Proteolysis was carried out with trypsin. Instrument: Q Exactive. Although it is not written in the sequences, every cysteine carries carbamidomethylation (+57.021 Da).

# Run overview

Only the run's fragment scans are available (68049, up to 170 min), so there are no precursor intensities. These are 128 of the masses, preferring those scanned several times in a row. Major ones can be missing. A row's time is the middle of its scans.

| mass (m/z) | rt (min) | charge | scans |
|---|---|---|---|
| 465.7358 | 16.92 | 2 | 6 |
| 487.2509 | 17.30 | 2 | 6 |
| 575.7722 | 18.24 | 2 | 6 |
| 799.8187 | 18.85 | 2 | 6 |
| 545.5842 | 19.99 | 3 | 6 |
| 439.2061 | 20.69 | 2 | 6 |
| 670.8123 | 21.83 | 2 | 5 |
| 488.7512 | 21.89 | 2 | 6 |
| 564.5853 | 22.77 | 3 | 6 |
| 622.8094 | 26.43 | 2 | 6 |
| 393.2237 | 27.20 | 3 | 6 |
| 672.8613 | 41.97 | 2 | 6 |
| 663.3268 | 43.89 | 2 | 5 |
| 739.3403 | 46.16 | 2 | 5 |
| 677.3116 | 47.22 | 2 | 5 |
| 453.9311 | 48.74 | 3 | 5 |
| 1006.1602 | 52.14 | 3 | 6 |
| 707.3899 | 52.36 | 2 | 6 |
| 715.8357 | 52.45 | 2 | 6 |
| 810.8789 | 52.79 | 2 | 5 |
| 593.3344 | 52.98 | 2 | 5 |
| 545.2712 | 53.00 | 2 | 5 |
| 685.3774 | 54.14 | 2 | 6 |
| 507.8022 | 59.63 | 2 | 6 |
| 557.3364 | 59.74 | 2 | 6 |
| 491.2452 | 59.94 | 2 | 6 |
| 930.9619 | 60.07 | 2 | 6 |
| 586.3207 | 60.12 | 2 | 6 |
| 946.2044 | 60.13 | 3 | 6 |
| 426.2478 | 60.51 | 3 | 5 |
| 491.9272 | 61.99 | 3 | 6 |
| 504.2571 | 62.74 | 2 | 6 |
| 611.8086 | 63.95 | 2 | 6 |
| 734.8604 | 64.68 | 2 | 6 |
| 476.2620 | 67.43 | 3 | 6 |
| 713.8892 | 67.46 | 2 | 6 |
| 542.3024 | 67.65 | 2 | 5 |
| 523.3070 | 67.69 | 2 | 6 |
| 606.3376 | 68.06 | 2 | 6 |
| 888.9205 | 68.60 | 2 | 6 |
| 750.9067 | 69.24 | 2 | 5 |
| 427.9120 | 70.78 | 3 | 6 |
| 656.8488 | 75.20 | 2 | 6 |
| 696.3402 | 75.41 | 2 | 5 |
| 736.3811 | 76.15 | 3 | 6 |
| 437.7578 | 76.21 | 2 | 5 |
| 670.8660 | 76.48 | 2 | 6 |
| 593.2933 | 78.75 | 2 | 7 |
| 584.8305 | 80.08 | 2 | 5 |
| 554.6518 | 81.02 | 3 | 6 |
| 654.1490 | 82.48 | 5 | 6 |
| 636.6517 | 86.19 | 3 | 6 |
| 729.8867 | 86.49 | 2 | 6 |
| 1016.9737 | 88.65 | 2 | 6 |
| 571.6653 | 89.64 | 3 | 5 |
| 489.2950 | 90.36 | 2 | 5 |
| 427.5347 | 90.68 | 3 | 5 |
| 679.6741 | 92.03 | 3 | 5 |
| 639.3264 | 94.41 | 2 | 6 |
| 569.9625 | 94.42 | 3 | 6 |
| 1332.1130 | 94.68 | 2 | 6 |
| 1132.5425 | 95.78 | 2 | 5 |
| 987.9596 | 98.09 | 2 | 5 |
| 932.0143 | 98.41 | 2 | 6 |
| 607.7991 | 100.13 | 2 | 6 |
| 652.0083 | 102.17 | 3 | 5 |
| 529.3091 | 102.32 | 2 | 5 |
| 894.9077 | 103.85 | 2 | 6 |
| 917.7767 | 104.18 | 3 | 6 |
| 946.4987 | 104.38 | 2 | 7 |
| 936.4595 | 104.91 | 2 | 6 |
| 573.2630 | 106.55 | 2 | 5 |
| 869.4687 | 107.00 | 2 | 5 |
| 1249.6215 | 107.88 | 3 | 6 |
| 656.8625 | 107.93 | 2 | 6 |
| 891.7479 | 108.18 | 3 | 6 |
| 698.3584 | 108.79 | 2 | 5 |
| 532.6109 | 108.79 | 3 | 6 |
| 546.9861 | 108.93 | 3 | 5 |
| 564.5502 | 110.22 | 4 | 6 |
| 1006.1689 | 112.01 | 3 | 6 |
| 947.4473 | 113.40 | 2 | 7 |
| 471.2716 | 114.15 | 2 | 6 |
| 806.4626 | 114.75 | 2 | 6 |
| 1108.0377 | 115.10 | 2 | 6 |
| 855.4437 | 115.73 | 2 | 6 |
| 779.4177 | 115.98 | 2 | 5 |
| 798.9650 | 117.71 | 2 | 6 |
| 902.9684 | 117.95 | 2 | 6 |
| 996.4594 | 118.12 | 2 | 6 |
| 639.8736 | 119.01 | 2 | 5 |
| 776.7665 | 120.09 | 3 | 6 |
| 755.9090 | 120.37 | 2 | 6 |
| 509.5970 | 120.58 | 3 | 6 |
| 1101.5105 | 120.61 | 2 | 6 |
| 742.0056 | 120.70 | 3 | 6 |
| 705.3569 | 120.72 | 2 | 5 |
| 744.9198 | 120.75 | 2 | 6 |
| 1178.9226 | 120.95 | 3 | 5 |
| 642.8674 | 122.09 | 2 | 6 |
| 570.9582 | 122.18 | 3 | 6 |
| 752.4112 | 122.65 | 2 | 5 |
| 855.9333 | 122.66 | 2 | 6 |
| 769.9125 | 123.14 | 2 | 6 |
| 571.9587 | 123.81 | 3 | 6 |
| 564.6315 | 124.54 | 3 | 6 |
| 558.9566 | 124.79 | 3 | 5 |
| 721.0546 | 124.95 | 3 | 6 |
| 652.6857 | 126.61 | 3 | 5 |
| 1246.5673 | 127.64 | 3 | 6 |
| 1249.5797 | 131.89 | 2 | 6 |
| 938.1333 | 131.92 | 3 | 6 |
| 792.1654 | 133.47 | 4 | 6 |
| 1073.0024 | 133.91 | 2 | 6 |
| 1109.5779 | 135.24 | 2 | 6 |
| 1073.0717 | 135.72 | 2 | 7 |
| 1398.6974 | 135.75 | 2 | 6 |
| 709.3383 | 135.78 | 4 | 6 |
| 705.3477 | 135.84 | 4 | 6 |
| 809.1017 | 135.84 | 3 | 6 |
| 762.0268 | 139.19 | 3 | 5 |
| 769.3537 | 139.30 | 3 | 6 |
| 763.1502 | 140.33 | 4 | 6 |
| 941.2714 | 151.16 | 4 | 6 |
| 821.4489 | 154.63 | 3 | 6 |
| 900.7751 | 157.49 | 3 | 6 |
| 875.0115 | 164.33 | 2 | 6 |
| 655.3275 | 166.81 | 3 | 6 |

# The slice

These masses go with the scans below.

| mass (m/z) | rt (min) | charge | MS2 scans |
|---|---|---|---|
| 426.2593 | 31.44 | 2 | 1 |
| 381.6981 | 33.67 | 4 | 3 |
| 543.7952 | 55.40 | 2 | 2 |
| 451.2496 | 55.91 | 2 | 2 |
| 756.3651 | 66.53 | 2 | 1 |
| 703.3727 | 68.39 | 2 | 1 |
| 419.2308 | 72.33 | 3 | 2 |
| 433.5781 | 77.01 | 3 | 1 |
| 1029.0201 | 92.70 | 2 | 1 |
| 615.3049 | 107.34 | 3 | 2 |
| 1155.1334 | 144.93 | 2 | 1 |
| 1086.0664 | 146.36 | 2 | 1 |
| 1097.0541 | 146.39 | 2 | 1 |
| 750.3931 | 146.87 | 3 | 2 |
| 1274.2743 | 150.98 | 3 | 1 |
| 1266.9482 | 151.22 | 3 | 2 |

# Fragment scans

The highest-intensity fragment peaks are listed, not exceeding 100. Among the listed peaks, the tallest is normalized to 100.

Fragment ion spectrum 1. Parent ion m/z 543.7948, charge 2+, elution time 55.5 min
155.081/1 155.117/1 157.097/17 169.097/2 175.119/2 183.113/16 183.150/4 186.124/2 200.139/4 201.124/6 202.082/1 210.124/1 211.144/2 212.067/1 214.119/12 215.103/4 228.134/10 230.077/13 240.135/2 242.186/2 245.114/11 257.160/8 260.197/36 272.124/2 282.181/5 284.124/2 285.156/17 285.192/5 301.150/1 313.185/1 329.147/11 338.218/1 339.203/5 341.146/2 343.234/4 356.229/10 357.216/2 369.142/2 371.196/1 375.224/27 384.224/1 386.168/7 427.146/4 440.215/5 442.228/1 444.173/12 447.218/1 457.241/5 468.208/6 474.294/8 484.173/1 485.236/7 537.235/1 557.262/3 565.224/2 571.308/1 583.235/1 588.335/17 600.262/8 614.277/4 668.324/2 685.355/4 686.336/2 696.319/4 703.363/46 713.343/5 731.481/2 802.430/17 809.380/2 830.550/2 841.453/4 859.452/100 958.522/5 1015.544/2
Peak annotations:
ion	m/z
y8	859.45
y6	703.36
y2	260.20
y3	375.22
b4	285.16
internal GV	157.10
y5	588.34
y7	802.43
internal DN	230.08
internal DNVD	444.17
internal NV	214.12
internal VDN	329.15
b3	228.13
a5	356.23
a4	257.16
y4	474.29
internal GVDN	386.17
y9	958.52
internal VD	215.10
y6-H2O	685.36
a3	200.14
y10	1015.54
y2-H2O	242.19
internal GVD	272.12
y6-NH3	686.34
y3-H2O	357.22
internal NV-CO	186.12
b9-H2O	809.38
internal NVDL	442.23
y5-NH3	571.31
internal DN-CO	202.08
internal GVGV	313.19
b3-H2O	210.12
b5	384.22
internal VGVD	371.20
Leading candidate: AGVGVDNVDLK (firm)

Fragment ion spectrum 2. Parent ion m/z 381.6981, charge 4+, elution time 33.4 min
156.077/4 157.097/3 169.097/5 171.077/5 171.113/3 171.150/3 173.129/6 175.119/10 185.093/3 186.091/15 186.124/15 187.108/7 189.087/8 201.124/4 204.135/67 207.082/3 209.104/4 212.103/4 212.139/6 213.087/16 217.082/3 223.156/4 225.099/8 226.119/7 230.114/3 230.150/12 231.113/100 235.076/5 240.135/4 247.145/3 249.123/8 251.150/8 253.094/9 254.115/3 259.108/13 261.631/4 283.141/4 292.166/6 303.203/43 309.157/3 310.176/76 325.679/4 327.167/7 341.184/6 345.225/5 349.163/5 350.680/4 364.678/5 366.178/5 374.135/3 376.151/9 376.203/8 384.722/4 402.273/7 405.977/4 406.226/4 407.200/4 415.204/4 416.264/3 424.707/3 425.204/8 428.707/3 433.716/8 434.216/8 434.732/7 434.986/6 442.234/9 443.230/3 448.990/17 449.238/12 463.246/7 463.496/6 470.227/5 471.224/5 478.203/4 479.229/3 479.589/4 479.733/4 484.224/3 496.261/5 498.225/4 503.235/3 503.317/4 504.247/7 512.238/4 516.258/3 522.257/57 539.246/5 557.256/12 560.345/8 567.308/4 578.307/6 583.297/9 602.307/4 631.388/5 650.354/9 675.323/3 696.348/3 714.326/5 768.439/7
Peak annotations:
ion	m/z
y2	204.14
y3	303.20
y2-H2O	186.12
y8-NH3^2+	376.20
y6	560.35
y8	768.44
y2-NH3	187.11
y4	402.27
y7	631.39
b2	235.08
y11^2+	567.31
y5	503.32
y8^2+	384.72
a2	207.08
Leading candidate: M(+31.99)AGVDHIHAGTVVGK (fair)

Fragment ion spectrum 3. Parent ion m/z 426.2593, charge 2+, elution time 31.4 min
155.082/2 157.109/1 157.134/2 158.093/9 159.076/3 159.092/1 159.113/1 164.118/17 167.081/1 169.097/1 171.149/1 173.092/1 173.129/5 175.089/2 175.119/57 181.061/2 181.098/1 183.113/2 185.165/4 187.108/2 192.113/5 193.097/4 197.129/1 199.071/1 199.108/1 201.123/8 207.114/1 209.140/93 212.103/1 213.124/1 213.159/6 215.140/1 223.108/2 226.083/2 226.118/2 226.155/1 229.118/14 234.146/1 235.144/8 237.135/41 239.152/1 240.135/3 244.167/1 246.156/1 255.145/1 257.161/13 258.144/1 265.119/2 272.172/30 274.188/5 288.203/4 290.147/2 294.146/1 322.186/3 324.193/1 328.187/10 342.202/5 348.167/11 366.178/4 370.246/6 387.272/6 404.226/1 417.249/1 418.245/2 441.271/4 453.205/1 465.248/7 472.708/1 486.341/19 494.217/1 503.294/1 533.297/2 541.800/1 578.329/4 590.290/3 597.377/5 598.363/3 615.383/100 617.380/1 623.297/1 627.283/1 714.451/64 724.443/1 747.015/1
Peak annotations:
ion	m/z
y5	615.38
a2	209.14
y6	714.45
y1	175.12
b2	237.14
y4	486.34
internal VE	229.12
y2-NH3	257.16
b3-H2O	348.17
internal VEV	328.19
y1-NH3	158.09
internal VE-CO	201.12
b4	465.25
y3	387.27
y3-NH3	370.25
internal VI	213.16
y2	274.19
y5-H2O	597.38
internal EVI	342.20
internal VEVI	441.27
b5	578.33
internal VI-CO	185.17
b3	366.18
internal EVI-H2O	324.19
y1-H2O	157.11
precursor-H2O^2+	417.25
Leading candidate: HVEVIVR (firm)

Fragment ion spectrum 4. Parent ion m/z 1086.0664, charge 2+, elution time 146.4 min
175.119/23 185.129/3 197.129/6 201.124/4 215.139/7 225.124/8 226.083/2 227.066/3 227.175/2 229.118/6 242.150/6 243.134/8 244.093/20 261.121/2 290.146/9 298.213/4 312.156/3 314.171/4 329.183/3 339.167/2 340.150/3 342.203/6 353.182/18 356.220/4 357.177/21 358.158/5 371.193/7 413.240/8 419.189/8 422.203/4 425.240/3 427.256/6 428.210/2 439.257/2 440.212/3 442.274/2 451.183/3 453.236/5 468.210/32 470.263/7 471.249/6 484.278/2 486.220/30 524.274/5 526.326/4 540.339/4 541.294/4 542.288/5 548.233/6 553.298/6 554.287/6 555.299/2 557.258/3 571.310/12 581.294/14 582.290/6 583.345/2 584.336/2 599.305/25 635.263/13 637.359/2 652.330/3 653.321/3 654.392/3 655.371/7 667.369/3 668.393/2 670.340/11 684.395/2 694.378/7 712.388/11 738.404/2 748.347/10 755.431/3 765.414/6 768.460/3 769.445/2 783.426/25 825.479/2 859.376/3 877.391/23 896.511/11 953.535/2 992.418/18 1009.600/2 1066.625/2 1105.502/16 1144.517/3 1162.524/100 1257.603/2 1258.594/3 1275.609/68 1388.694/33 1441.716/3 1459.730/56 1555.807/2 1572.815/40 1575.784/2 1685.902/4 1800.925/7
Peak annotations:
ion	m/z
y10	1162.52
y11	1275.61
y13	1459.73
y14	1572.82
y12	1388.69
b4-H2O	468.21
b4	486.22
b7	783.43
b5	599.31
y1	175.12
y7	877.39
internal LQD	357.18
internal QD	244.09
y8	992.42
b3-H2O	353.18
y9	1105.50
b5-H2O	581.29
y5	635.26
a5	571.31
b6	712.39
b8	896.51
y6	748.35
y2	290.15
y3	419.19
internal DIIA	413.24
b2-H2O	225.12
b2	243.13
b3	371.19
a2	215.14
b6-H2O	694.38
internal LQDI	470.26
y16	1800.93
internal LDEL	471.25
internal DI	229.12
b7-H2O	765.41
internal DII	342.20
internal LQ	242.15
y4	548.23
y15	1685.90
internal IIA	298.21
internal LS	201.12
y7-H2O	859.38
internal IA	185.13
a7	755.43
y10-H2O	1144.52
y13-H2O	1441.72
y11-H2O	1257.60
internal II	227.18
a6	684.40
b10	1066.63
b9	1009.60
Leading candidate: ELQDIIAILGLDELSEEDR (firm)

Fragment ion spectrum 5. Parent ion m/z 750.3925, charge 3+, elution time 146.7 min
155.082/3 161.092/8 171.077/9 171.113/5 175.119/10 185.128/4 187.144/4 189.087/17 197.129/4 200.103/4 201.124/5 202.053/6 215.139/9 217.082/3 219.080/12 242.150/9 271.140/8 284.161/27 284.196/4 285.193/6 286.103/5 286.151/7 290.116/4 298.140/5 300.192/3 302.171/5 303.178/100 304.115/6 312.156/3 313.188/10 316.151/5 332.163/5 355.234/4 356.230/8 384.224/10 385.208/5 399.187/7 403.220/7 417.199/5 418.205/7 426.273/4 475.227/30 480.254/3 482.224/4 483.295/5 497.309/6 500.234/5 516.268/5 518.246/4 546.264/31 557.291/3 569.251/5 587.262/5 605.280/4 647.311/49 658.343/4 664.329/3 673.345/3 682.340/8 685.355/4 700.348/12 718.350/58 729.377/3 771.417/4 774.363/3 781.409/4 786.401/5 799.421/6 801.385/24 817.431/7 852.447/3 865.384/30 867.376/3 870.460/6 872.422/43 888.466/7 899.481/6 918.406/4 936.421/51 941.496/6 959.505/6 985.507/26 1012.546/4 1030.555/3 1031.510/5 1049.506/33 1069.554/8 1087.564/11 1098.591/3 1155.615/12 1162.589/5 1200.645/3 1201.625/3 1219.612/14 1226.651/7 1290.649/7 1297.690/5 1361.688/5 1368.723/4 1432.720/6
Peak annotations: none made
Leading candidate: not identified

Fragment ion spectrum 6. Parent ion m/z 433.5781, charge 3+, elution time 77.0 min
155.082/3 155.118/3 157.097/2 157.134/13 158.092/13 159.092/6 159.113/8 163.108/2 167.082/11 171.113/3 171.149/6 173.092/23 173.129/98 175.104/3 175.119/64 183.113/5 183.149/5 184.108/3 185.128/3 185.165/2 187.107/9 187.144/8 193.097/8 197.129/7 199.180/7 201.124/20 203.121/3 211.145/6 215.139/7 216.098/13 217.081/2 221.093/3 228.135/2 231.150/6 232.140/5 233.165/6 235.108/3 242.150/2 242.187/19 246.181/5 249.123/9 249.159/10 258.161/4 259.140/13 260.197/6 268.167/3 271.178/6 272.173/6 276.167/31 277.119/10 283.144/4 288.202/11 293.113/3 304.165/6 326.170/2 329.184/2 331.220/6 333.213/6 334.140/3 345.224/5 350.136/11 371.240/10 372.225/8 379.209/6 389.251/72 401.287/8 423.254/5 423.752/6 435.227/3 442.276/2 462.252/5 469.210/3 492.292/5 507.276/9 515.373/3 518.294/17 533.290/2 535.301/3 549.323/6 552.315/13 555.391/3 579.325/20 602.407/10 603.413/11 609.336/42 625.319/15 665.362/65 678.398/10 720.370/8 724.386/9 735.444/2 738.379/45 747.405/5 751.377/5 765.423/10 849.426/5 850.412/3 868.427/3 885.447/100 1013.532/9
Peak annotations:
ion	m/z
y7	885.45
y3	389.25
y1	175.12
y6	738.38
y5	609.34
y2	276.17
b2	173.09
internal LK	242.19
internal LKFE	518.29
y2-NH3	259.14
internal AL-CO	157.13
y4	552.32
y1-NH3	158.09
internal EGY	350.14
internal FE	277.12
y3-H2O	371.24
y8^2+	507.28
internal FE-CO	249.12
y3-NH3	372.23
y6-H2O	720.37
internal LT-CO	187.14
internal GY-CO	193.10
internal LT-H2O	197.13
internal LT	215.14
b7	747.41
internal GY	221.09
internal FEG	334.14
internal AL	185.13
b3-H2O	268.17
y7-NH3	868.43
internal GYLT	435.23
b2-H2O	155.08
Leading candidate: TALKFEGYLTR (firm)

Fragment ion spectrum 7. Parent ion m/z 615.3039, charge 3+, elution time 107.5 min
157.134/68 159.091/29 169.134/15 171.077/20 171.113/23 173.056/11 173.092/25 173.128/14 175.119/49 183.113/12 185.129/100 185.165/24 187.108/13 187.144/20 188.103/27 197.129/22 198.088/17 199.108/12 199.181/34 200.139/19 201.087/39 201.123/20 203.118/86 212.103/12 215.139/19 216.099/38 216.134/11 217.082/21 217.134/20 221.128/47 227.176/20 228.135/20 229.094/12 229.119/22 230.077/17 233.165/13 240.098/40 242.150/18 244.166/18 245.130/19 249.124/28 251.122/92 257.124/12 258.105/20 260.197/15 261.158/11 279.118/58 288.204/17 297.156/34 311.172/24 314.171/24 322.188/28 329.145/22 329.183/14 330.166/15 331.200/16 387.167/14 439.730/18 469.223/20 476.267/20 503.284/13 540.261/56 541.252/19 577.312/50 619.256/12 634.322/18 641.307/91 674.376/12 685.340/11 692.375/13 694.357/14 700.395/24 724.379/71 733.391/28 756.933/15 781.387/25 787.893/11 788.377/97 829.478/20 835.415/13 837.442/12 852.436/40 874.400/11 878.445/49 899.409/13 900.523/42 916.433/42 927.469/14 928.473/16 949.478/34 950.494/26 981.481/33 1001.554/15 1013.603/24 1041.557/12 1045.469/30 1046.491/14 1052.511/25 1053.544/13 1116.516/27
Peak annotations: none made
Leading candidate: unassigned

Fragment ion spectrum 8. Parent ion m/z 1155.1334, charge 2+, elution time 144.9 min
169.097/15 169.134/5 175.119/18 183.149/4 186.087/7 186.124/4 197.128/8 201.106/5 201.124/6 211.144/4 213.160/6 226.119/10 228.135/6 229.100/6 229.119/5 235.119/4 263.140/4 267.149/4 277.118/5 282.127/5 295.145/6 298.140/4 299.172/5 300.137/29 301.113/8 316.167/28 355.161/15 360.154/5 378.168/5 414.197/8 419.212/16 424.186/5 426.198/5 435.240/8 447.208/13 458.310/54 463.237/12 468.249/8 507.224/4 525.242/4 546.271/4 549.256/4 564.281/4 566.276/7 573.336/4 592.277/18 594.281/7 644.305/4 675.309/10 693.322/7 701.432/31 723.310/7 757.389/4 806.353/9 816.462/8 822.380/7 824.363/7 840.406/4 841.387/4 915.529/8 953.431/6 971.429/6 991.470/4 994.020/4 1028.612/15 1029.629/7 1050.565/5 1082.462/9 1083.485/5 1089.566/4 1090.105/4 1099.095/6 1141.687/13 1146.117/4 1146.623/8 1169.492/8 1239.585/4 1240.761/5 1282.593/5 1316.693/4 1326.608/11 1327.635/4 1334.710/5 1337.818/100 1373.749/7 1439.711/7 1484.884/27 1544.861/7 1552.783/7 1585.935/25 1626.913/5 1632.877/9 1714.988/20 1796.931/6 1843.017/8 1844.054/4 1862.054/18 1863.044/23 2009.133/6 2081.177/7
Peak annotations:
ion	m/z
y12	1337.82
y4	458.31
y6	701.43
b3	300.14
internal PAF	316.17
y13	1484.88
y14	1585.94
y16 isotope	1863.04
y15	1714.99
y1	175.12
internal PAFFE	592.28
y16	1862.05
a4	419.21
internal PA	169.10
y9	1028.61
b4	447.21
y10	1141.69
internal PAFF	463.24
b7-H2O	806.35
y8	915.53
y7	816.46
precursor-NH3^2+ isotope	1146.62
internal PV	197.13
internal PAFFET	693.32
b5	594.28
b7	824.36
b6	723.31
b2	229.10
internal VI	213.16
b8-H2O	953.43
b8	971.43
y17	2009.13
internal FF	295.15
y11	1240.76
internal FFE	424.19
internal PV-CO	169.13
internal FET	378.17
internal FE	277.12
b3-H2O	282.13
a2	201.11
internal FET-H2O	360.15
precursor-NH3^2+	1146.12
y16-H2O	1844.05
internal FF-CO	267.15
y5	573.34
Leading candidate: MPAFFETFPVILVDKDGIIR with an M+1 precursor (firm)

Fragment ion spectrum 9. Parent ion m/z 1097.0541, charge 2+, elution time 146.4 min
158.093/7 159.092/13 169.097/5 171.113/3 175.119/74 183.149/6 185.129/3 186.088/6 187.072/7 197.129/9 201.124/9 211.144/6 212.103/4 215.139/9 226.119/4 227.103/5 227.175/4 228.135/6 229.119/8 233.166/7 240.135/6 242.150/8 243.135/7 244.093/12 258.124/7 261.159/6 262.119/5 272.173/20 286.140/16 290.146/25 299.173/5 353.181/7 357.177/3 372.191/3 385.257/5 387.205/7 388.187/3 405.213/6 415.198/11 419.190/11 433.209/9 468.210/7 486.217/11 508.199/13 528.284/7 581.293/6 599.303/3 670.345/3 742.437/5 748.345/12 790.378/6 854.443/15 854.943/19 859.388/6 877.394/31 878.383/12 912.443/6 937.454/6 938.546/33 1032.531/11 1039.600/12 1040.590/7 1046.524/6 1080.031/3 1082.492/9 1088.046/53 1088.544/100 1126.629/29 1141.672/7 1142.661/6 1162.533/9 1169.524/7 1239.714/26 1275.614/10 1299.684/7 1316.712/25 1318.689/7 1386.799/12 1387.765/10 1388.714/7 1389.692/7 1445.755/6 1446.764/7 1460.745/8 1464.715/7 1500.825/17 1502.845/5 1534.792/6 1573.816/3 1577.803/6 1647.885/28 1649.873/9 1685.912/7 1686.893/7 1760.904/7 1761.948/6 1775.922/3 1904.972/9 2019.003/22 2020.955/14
Against scan 4, the neutral mass is about 21.98 Da heavier. Shared peaks include that scan's y2, y3, y6, y7, y10, y11, y12 and y15. Moved by the same mass: scan 4's b4 to 508.20.
Peak annotations:
ion	m/z
precursor-NH3^2+	1088.54
y1	175.12
precursor-H2O^2+	1088.05
y7	877.39
y2	290.15
b12	1316.71
b18	2019.00
internal GLD	286.14
b4	508.20
y6	748.35
y18^2+	1032.53
y3	419.19
y11	1275.61
a2	215.14
internal LS	201.12
y10	1162.53
internal LQ	242.15
internal LD	229.12
b12-NH3	1299.68
b2	243.14
b13 isotope	1446.76
y12	1388.71
y1-NH3	158.09
b3-H2O	353.18
y15	1685.91
b13	1445.76
y7-H2O	859.39
internal II	227.18
internal LG	171.11
internal IA	185.13
Leading candidate: ELQDIIAILGLDELSEEDR with a sodium ion in place of a proton (+21.982 Da) (unlocalised) (good)

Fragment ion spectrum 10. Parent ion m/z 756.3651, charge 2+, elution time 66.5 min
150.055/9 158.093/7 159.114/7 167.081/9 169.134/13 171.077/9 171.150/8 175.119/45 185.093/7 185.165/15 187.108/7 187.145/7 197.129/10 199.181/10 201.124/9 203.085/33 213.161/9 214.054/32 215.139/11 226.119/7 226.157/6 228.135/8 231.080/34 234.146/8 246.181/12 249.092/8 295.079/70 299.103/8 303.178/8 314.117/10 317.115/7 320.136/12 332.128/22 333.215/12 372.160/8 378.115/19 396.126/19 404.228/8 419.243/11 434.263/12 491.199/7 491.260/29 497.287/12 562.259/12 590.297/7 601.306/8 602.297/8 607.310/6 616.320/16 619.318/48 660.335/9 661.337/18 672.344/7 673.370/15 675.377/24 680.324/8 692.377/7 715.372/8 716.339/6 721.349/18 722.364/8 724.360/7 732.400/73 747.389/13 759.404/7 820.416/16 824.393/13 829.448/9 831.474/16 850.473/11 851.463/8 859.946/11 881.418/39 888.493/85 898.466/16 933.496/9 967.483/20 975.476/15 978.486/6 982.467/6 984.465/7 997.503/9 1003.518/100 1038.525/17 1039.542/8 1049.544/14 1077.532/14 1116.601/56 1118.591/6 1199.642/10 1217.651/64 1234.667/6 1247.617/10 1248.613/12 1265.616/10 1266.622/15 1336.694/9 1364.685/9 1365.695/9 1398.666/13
Peak annotations:
ion	m/z
y9	1003.52
y8	888.49
y6	732.40
b2	295.08
y11	1217.65
y10	1116.60
y5	619.32
y1	175.12
b2-CH4SO	231.08
y4	491.26
b3-CH4SO	332.13
b3	396.13
b3-H2O	378.12
y7	831.47
internal VI-CO	185.17
internal TL	215.14
internal TL-H2O	197.13
y11-H2O	1199.64
y12 isotope	1365.70
y12	1364.69
internal VI	213.16
y2	303.18
y3	404.23
y6-NH3	715.37
y5-H2O	601.31
internal M(+15.99)T	249.09
b4-H2O	491.20
y1-NH3	158.09
internal TL-CO	187.15
Leading candidate: M(+15.99)M(+15.99)TLDGVIQSTQR (firm)

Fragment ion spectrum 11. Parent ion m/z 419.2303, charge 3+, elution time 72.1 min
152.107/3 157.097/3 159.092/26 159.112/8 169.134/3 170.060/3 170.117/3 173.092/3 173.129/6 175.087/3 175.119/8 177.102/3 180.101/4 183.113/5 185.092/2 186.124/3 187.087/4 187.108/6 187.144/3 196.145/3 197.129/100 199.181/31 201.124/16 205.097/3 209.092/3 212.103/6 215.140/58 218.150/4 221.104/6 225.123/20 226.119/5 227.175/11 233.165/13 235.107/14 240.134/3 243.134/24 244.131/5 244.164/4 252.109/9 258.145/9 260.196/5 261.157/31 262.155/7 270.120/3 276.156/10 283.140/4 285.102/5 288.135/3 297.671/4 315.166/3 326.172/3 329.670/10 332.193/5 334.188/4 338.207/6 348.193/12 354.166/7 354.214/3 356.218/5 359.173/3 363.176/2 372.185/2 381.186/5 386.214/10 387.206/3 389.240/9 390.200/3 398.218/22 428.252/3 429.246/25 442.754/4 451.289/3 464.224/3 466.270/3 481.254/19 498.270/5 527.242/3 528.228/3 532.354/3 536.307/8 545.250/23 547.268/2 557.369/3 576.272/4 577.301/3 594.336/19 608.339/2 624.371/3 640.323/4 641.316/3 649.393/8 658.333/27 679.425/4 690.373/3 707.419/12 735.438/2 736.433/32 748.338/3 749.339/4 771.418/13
Peak annotations:
ion	m/z
a2	215.14
y2	261.16
y5	658.33
b2	243.13
y4	545.25
y3	398.22
b2-H2O	225.12
y5-CH4SO	594.34
y4-CH4SO	481.25
y6	771.42
y6-CH4SO	707.42
y6^2+	386.21
y5^2+	329.67
b3-H2O	354.17
internal LEL-H2O	338.21
internal LEL	356.22
b8^2+	498.27
y2-NH3	244.13
y3-NH3	381.19
y5-CH4SO^2+	297.67
y7^2+	442.75
y4-NH3	528.23
y5-NH3	641.32
y4-H2O	527.24
y6-CH4SO^2+	354.21
Leading candidate: ELELLLM(+15.99)HNK (firm)

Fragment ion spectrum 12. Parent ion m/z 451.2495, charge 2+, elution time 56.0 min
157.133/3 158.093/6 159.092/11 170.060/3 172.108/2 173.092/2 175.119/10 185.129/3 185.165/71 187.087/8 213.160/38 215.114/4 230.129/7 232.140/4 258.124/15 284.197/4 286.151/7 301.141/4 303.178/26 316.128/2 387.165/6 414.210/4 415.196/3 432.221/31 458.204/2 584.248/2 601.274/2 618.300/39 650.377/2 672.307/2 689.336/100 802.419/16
Peak annotations:
ion	m/z
y6	689.34
a2	185.17
y5	618.30
b2	213.16
y4	432.22
y3	303.18
y7	802.42
internal AW	258.12
Imm-W	159.09
y1	175.12
internal AW-CO	230.13
y3-NH3	286.15
internal AWE	387.17
y1-NH3	158.09
b3	284.20
y2-NH3	215.11
y4-H2O	414.21
y5-NH3^2+	301.14
y2	232.14
internal LA-CO	157.13
internal LA	185.13
y4-NH3	415.20
internal WE	316.13
y5-NH3	601.27
y6-NH3	672.31
internal AWEA	458.20
Leading candidate: VLAWEAGR (firm)

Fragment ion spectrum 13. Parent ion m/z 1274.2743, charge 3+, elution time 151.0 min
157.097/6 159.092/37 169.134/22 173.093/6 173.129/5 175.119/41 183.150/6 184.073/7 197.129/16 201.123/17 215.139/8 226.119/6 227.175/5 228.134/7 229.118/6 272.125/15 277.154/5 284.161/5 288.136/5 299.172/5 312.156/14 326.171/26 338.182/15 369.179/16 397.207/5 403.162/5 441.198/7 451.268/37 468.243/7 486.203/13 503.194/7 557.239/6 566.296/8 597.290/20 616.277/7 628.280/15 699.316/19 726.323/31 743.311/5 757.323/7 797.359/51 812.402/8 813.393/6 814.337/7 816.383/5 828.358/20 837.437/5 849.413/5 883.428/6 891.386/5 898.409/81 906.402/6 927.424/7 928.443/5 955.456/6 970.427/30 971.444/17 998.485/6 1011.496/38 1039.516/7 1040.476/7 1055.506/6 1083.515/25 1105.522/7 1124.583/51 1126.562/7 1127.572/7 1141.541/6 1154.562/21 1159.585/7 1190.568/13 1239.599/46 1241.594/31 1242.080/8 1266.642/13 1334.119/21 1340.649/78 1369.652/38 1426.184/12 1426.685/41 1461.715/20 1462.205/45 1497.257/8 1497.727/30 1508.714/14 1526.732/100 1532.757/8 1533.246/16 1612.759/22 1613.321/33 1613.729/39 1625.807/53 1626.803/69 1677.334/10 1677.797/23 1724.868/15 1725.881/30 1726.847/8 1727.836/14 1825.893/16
Peak annotations:
ion	m/z
y12	1526.73
y7	898.41
y11	1340.65
y13 isotope	1626.80
y13	1625.81
y9	1124.58
y6	797.36
y10	1239.60
y26^2+ isotope	1462.21
y1	175.12
y25^2+ isotope	1426.69
y8	1011.50
y24^2+	1369.65
y3	451.27
Imm-W	159.09
y5	726.32
y14 isotope	1725.88
b10	970.43
internal PVE	326.17
b11	1083.52
y29^2+	1612.76
internal PV-CO	169.13
y23^2+	1334.12
b12	1154.56
b8	828.36
b6	597.29
y26^2+	1461.72
internal TV	201.12
b4	369.18
internal PV	197.13
y28^2+ isotope	1533.25
y15	1825.89
y2	338.18
y14	1724.87
b3	272.13
internal PVECAA	628.28
y12-H2O	1508.71
internal VDP	312.16
internal PVEC	486.20
y25^2+	1426.18
internal LT	215.14
y4	566.30
y28^2+	1532.76
b5	468.24
b7	757.32
y7-NH3^2+	441.20
a12 isotope	1127.57
a12	1126.56
internal VE	229.12
internal PVECA	557.24
b2	157.10
y13^2+	813.39
internal TA	173.09
internal TW	288.14
internal TV-CO	173.13
internal WTD	403.16
internal LY	277.15
internal LL	227.18
Leading candidate: GVDPVECAAAIAGESSTATWTVVWTDLLTACDLYR and a sodium ion in place of a proton (+21.982 Da), position not fixed by the fragments (good)

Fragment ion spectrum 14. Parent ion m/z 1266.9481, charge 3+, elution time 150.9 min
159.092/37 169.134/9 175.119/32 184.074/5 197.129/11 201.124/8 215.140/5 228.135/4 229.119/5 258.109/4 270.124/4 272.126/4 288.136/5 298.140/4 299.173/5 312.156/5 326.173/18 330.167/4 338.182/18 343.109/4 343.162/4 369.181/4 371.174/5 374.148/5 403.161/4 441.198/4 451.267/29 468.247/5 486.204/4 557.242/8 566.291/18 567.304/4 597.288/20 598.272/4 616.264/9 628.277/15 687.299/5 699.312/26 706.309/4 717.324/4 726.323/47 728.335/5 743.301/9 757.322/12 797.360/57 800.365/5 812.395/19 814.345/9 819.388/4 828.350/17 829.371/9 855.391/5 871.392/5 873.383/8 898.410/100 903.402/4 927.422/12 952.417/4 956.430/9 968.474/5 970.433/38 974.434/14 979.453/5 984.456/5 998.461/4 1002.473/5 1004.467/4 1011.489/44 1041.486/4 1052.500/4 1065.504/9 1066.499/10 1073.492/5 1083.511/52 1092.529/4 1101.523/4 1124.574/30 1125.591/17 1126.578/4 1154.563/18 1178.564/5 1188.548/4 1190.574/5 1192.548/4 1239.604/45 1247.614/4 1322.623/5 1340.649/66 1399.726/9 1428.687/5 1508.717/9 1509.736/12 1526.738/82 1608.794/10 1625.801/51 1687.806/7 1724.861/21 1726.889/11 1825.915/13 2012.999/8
Relative to scan 13, this peptide measures about 21.98 Da lighter. Shared peaks include scan 13's y8, y9, y10, y11, y12, y13, y14 and y15.
Peak annotations:
ion	m/z
y7	898.41
y12	1526.74
y11	1340.65
y6	797.36
b11	1083.51
y13	1625.80
y5	726.32
y10	1239.60
y8	1011.49
b10	970.43
Imm-W	159.09
y1	175.12
y9	1124.57
y3	451.27
y14	1724.86
b6	597.29
internal PVE	326.17
b12	1154.56
y4	566.29
y2	338.18
b8	828.35
internal PVECAA	628.28
y15	1825.92
b7	757.32
internal PV	197.13
y13-NH3	1608.79
b11-H2O isotope	1066.50
b11-H2O	1065.50
internal PV-CO	169.13
y12-H2O	1508.72
internal PVECA	557.24
internal TV	201.12
internal LT	215.14
b14-H2O	1322.62
a8	800.37
b5	468.25
internal VE	229.12
internal TW	288.14
internal VDP	312.16
internal CAAA	374.15
internal TW-H2O	270.12
internal WTD	403.16
y18^2+	1092.53
internal AGE	258.11
y7-NH3^2+	441.20
b3	272.13
b4	369.18
internal TDL	330.17
internal PVEC	486.20
b10-H2O	952.42
Leading candidate: GVDPVECAAAIAGESSTATWTVVWTDLLTACDLYR (firm)

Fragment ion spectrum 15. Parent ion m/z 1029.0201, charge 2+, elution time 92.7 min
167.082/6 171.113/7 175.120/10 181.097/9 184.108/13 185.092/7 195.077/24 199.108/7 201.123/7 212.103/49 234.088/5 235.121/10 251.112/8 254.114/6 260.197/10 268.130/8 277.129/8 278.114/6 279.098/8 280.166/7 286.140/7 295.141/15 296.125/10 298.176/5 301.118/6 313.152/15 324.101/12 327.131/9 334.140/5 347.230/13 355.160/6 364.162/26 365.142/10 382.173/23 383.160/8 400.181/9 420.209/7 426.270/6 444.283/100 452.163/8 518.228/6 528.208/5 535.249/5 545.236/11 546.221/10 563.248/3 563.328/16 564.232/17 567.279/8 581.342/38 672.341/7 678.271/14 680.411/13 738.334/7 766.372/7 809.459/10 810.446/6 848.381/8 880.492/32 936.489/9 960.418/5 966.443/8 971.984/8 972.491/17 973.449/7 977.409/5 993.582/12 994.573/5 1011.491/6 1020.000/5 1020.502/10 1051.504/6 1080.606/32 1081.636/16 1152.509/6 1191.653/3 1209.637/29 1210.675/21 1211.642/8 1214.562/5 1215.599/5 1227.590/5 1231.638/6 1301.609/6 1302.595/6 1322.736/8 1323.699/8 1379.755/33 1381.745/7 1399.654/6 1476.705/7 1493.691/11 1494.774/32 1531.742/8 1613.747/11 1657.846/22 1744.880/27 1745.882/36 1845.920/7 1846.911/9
Peak annotations:
ion	m/z
y4	444.28
b2	212.10
y5	581.34
y16 isotope	1745.88
y13	1379.76
y8	880.49
y14	1494.77
y10	1080.61
y16	1744.88
b2-NH3	195.08
b4-H2O	382.17
y15	1657.85
internal PTSYD	564.23
y5-H2O	563.33
b3	313.15
b3-H2O	295.14
b6	678.27
a2	184.11
y6	680.41
y3	347.23
y9	993.58
b5-H2O	545.24
b15	1613.75
b3-NH3	296.13
y7	809.46
y2	260.20
internal HP	235.12
precursor-NH3^2+	1020.50
b5-NH3	546.22
y17 isotope	1846.91
b4	400.18
internal PT-H2O	181.10
internal PTS-H2O	268.13
y12	1322.74
b8	848.38
b4-NH3	383.16
internal YD	279.10
internal GL	171.11
internal SI	201.12
y17	1845.92
internal PTS	286.14
internal PS	185.09
internal PT	199.11
internal PSI-H2O	280.17
internal PS-H2O	167.08
y4-H2O	426.27
a5	535.25
internal PSI	298.18
b5	563.25
Leading candidate: NPTSYDGLESIAEVHPSIK (firm)

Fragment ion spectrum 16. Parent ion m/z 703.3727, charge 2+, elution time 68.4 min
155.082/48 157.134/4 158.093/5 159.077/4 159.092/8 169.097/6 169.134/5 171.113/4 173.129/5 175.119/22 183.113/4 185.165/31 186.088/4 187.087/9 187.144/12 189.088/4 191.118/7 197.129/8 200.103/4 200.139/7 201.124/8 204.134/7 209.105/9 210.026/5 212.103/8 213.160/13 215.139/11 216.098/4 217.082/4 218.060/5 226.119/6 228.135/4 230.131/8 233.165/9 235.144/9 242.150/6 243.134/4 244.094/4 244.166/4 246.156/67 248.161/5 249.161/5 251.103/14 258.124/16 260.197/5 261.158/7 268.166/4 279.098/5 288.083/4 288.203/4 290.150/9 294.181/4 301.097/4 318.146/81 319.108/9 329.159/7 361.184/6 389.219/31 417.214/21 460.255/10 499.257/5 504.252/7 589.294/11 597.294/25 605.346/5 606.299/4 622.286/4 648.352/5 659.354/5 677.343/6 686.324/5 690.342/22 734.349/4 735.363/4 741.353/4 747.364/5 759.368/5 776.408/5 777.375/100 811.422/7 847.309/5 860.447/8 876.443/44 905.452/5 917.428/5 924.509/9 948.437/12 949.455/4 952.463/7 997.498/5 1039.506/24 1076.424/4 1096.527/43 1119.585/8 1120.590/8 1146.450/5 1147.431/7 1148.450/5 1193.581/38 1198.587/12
Peak annotations:
ion	m/z
y7	777.38
internal PGY	318.15
y2	246.16
internal PG	155.08
y8	876.44
y10	1096.53
y11	1193.58
a2	185.17
y11^2+	597.29
y9	1039.51
y1	175.12
y6	690.34
internal VPGY	417.21
b2	213.16
y5	589.29
y4	460.26
internal VP	197.13
y3	361.18
y7-H2O	759.37
y1-NH3	158.09
internal VP-CO	169.13
internal ST	189.09
Leading candidate: IVPGYVSTEVDAR (firm)

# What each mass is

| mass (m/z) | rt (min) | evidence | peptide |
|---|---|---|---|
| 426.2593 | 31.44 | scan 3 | HVEVIVR |
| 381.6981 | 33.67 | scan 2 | M(+31.99)AGVDHIHAGTVVGK (uncertain) |
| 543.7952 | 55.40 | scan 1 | AGVGVDNVDLK |
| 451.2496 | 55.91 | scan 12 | VLAWEAGR |
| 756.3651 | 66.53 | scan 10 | M(+15.99)M(+15.99)TLDGVIQSTQR |
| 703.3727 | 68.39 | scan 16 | IVPGYVSTEVDAR |
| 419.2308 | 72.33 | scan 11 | ELELLLM(+15.99)HNK |
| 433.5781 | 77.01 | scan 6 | TALKFEGYLTR |
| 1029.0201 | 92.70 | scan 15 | NPTSYDGLESIAEVHPSIK |
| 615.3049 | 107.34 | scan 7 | unlabelled |
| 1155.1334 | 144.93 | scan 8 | MPAFFETFPVILVDKDGIIR with an M+1 precursor |
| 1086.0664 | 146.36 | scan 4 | ELQDIIAILGLDELSEEDR |
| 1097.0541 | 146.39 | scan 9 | ELQDIIAILGLDELSEEDR plus a sodium ion in place of a proton (+21.982 Da), site not determined |
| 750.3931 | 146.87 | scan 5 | unlabelled |
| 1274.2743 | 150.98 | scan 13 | GVDPVECAAAIAGESSTATWTVVWTDLLTACDLYR, carrying a sodium ion in place of a proton (+21.982 Da) at an undetermined site |
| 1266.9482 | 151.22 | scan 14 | GVDPVECAAAIAGESSTATWTVVWTDLLTACDLYR |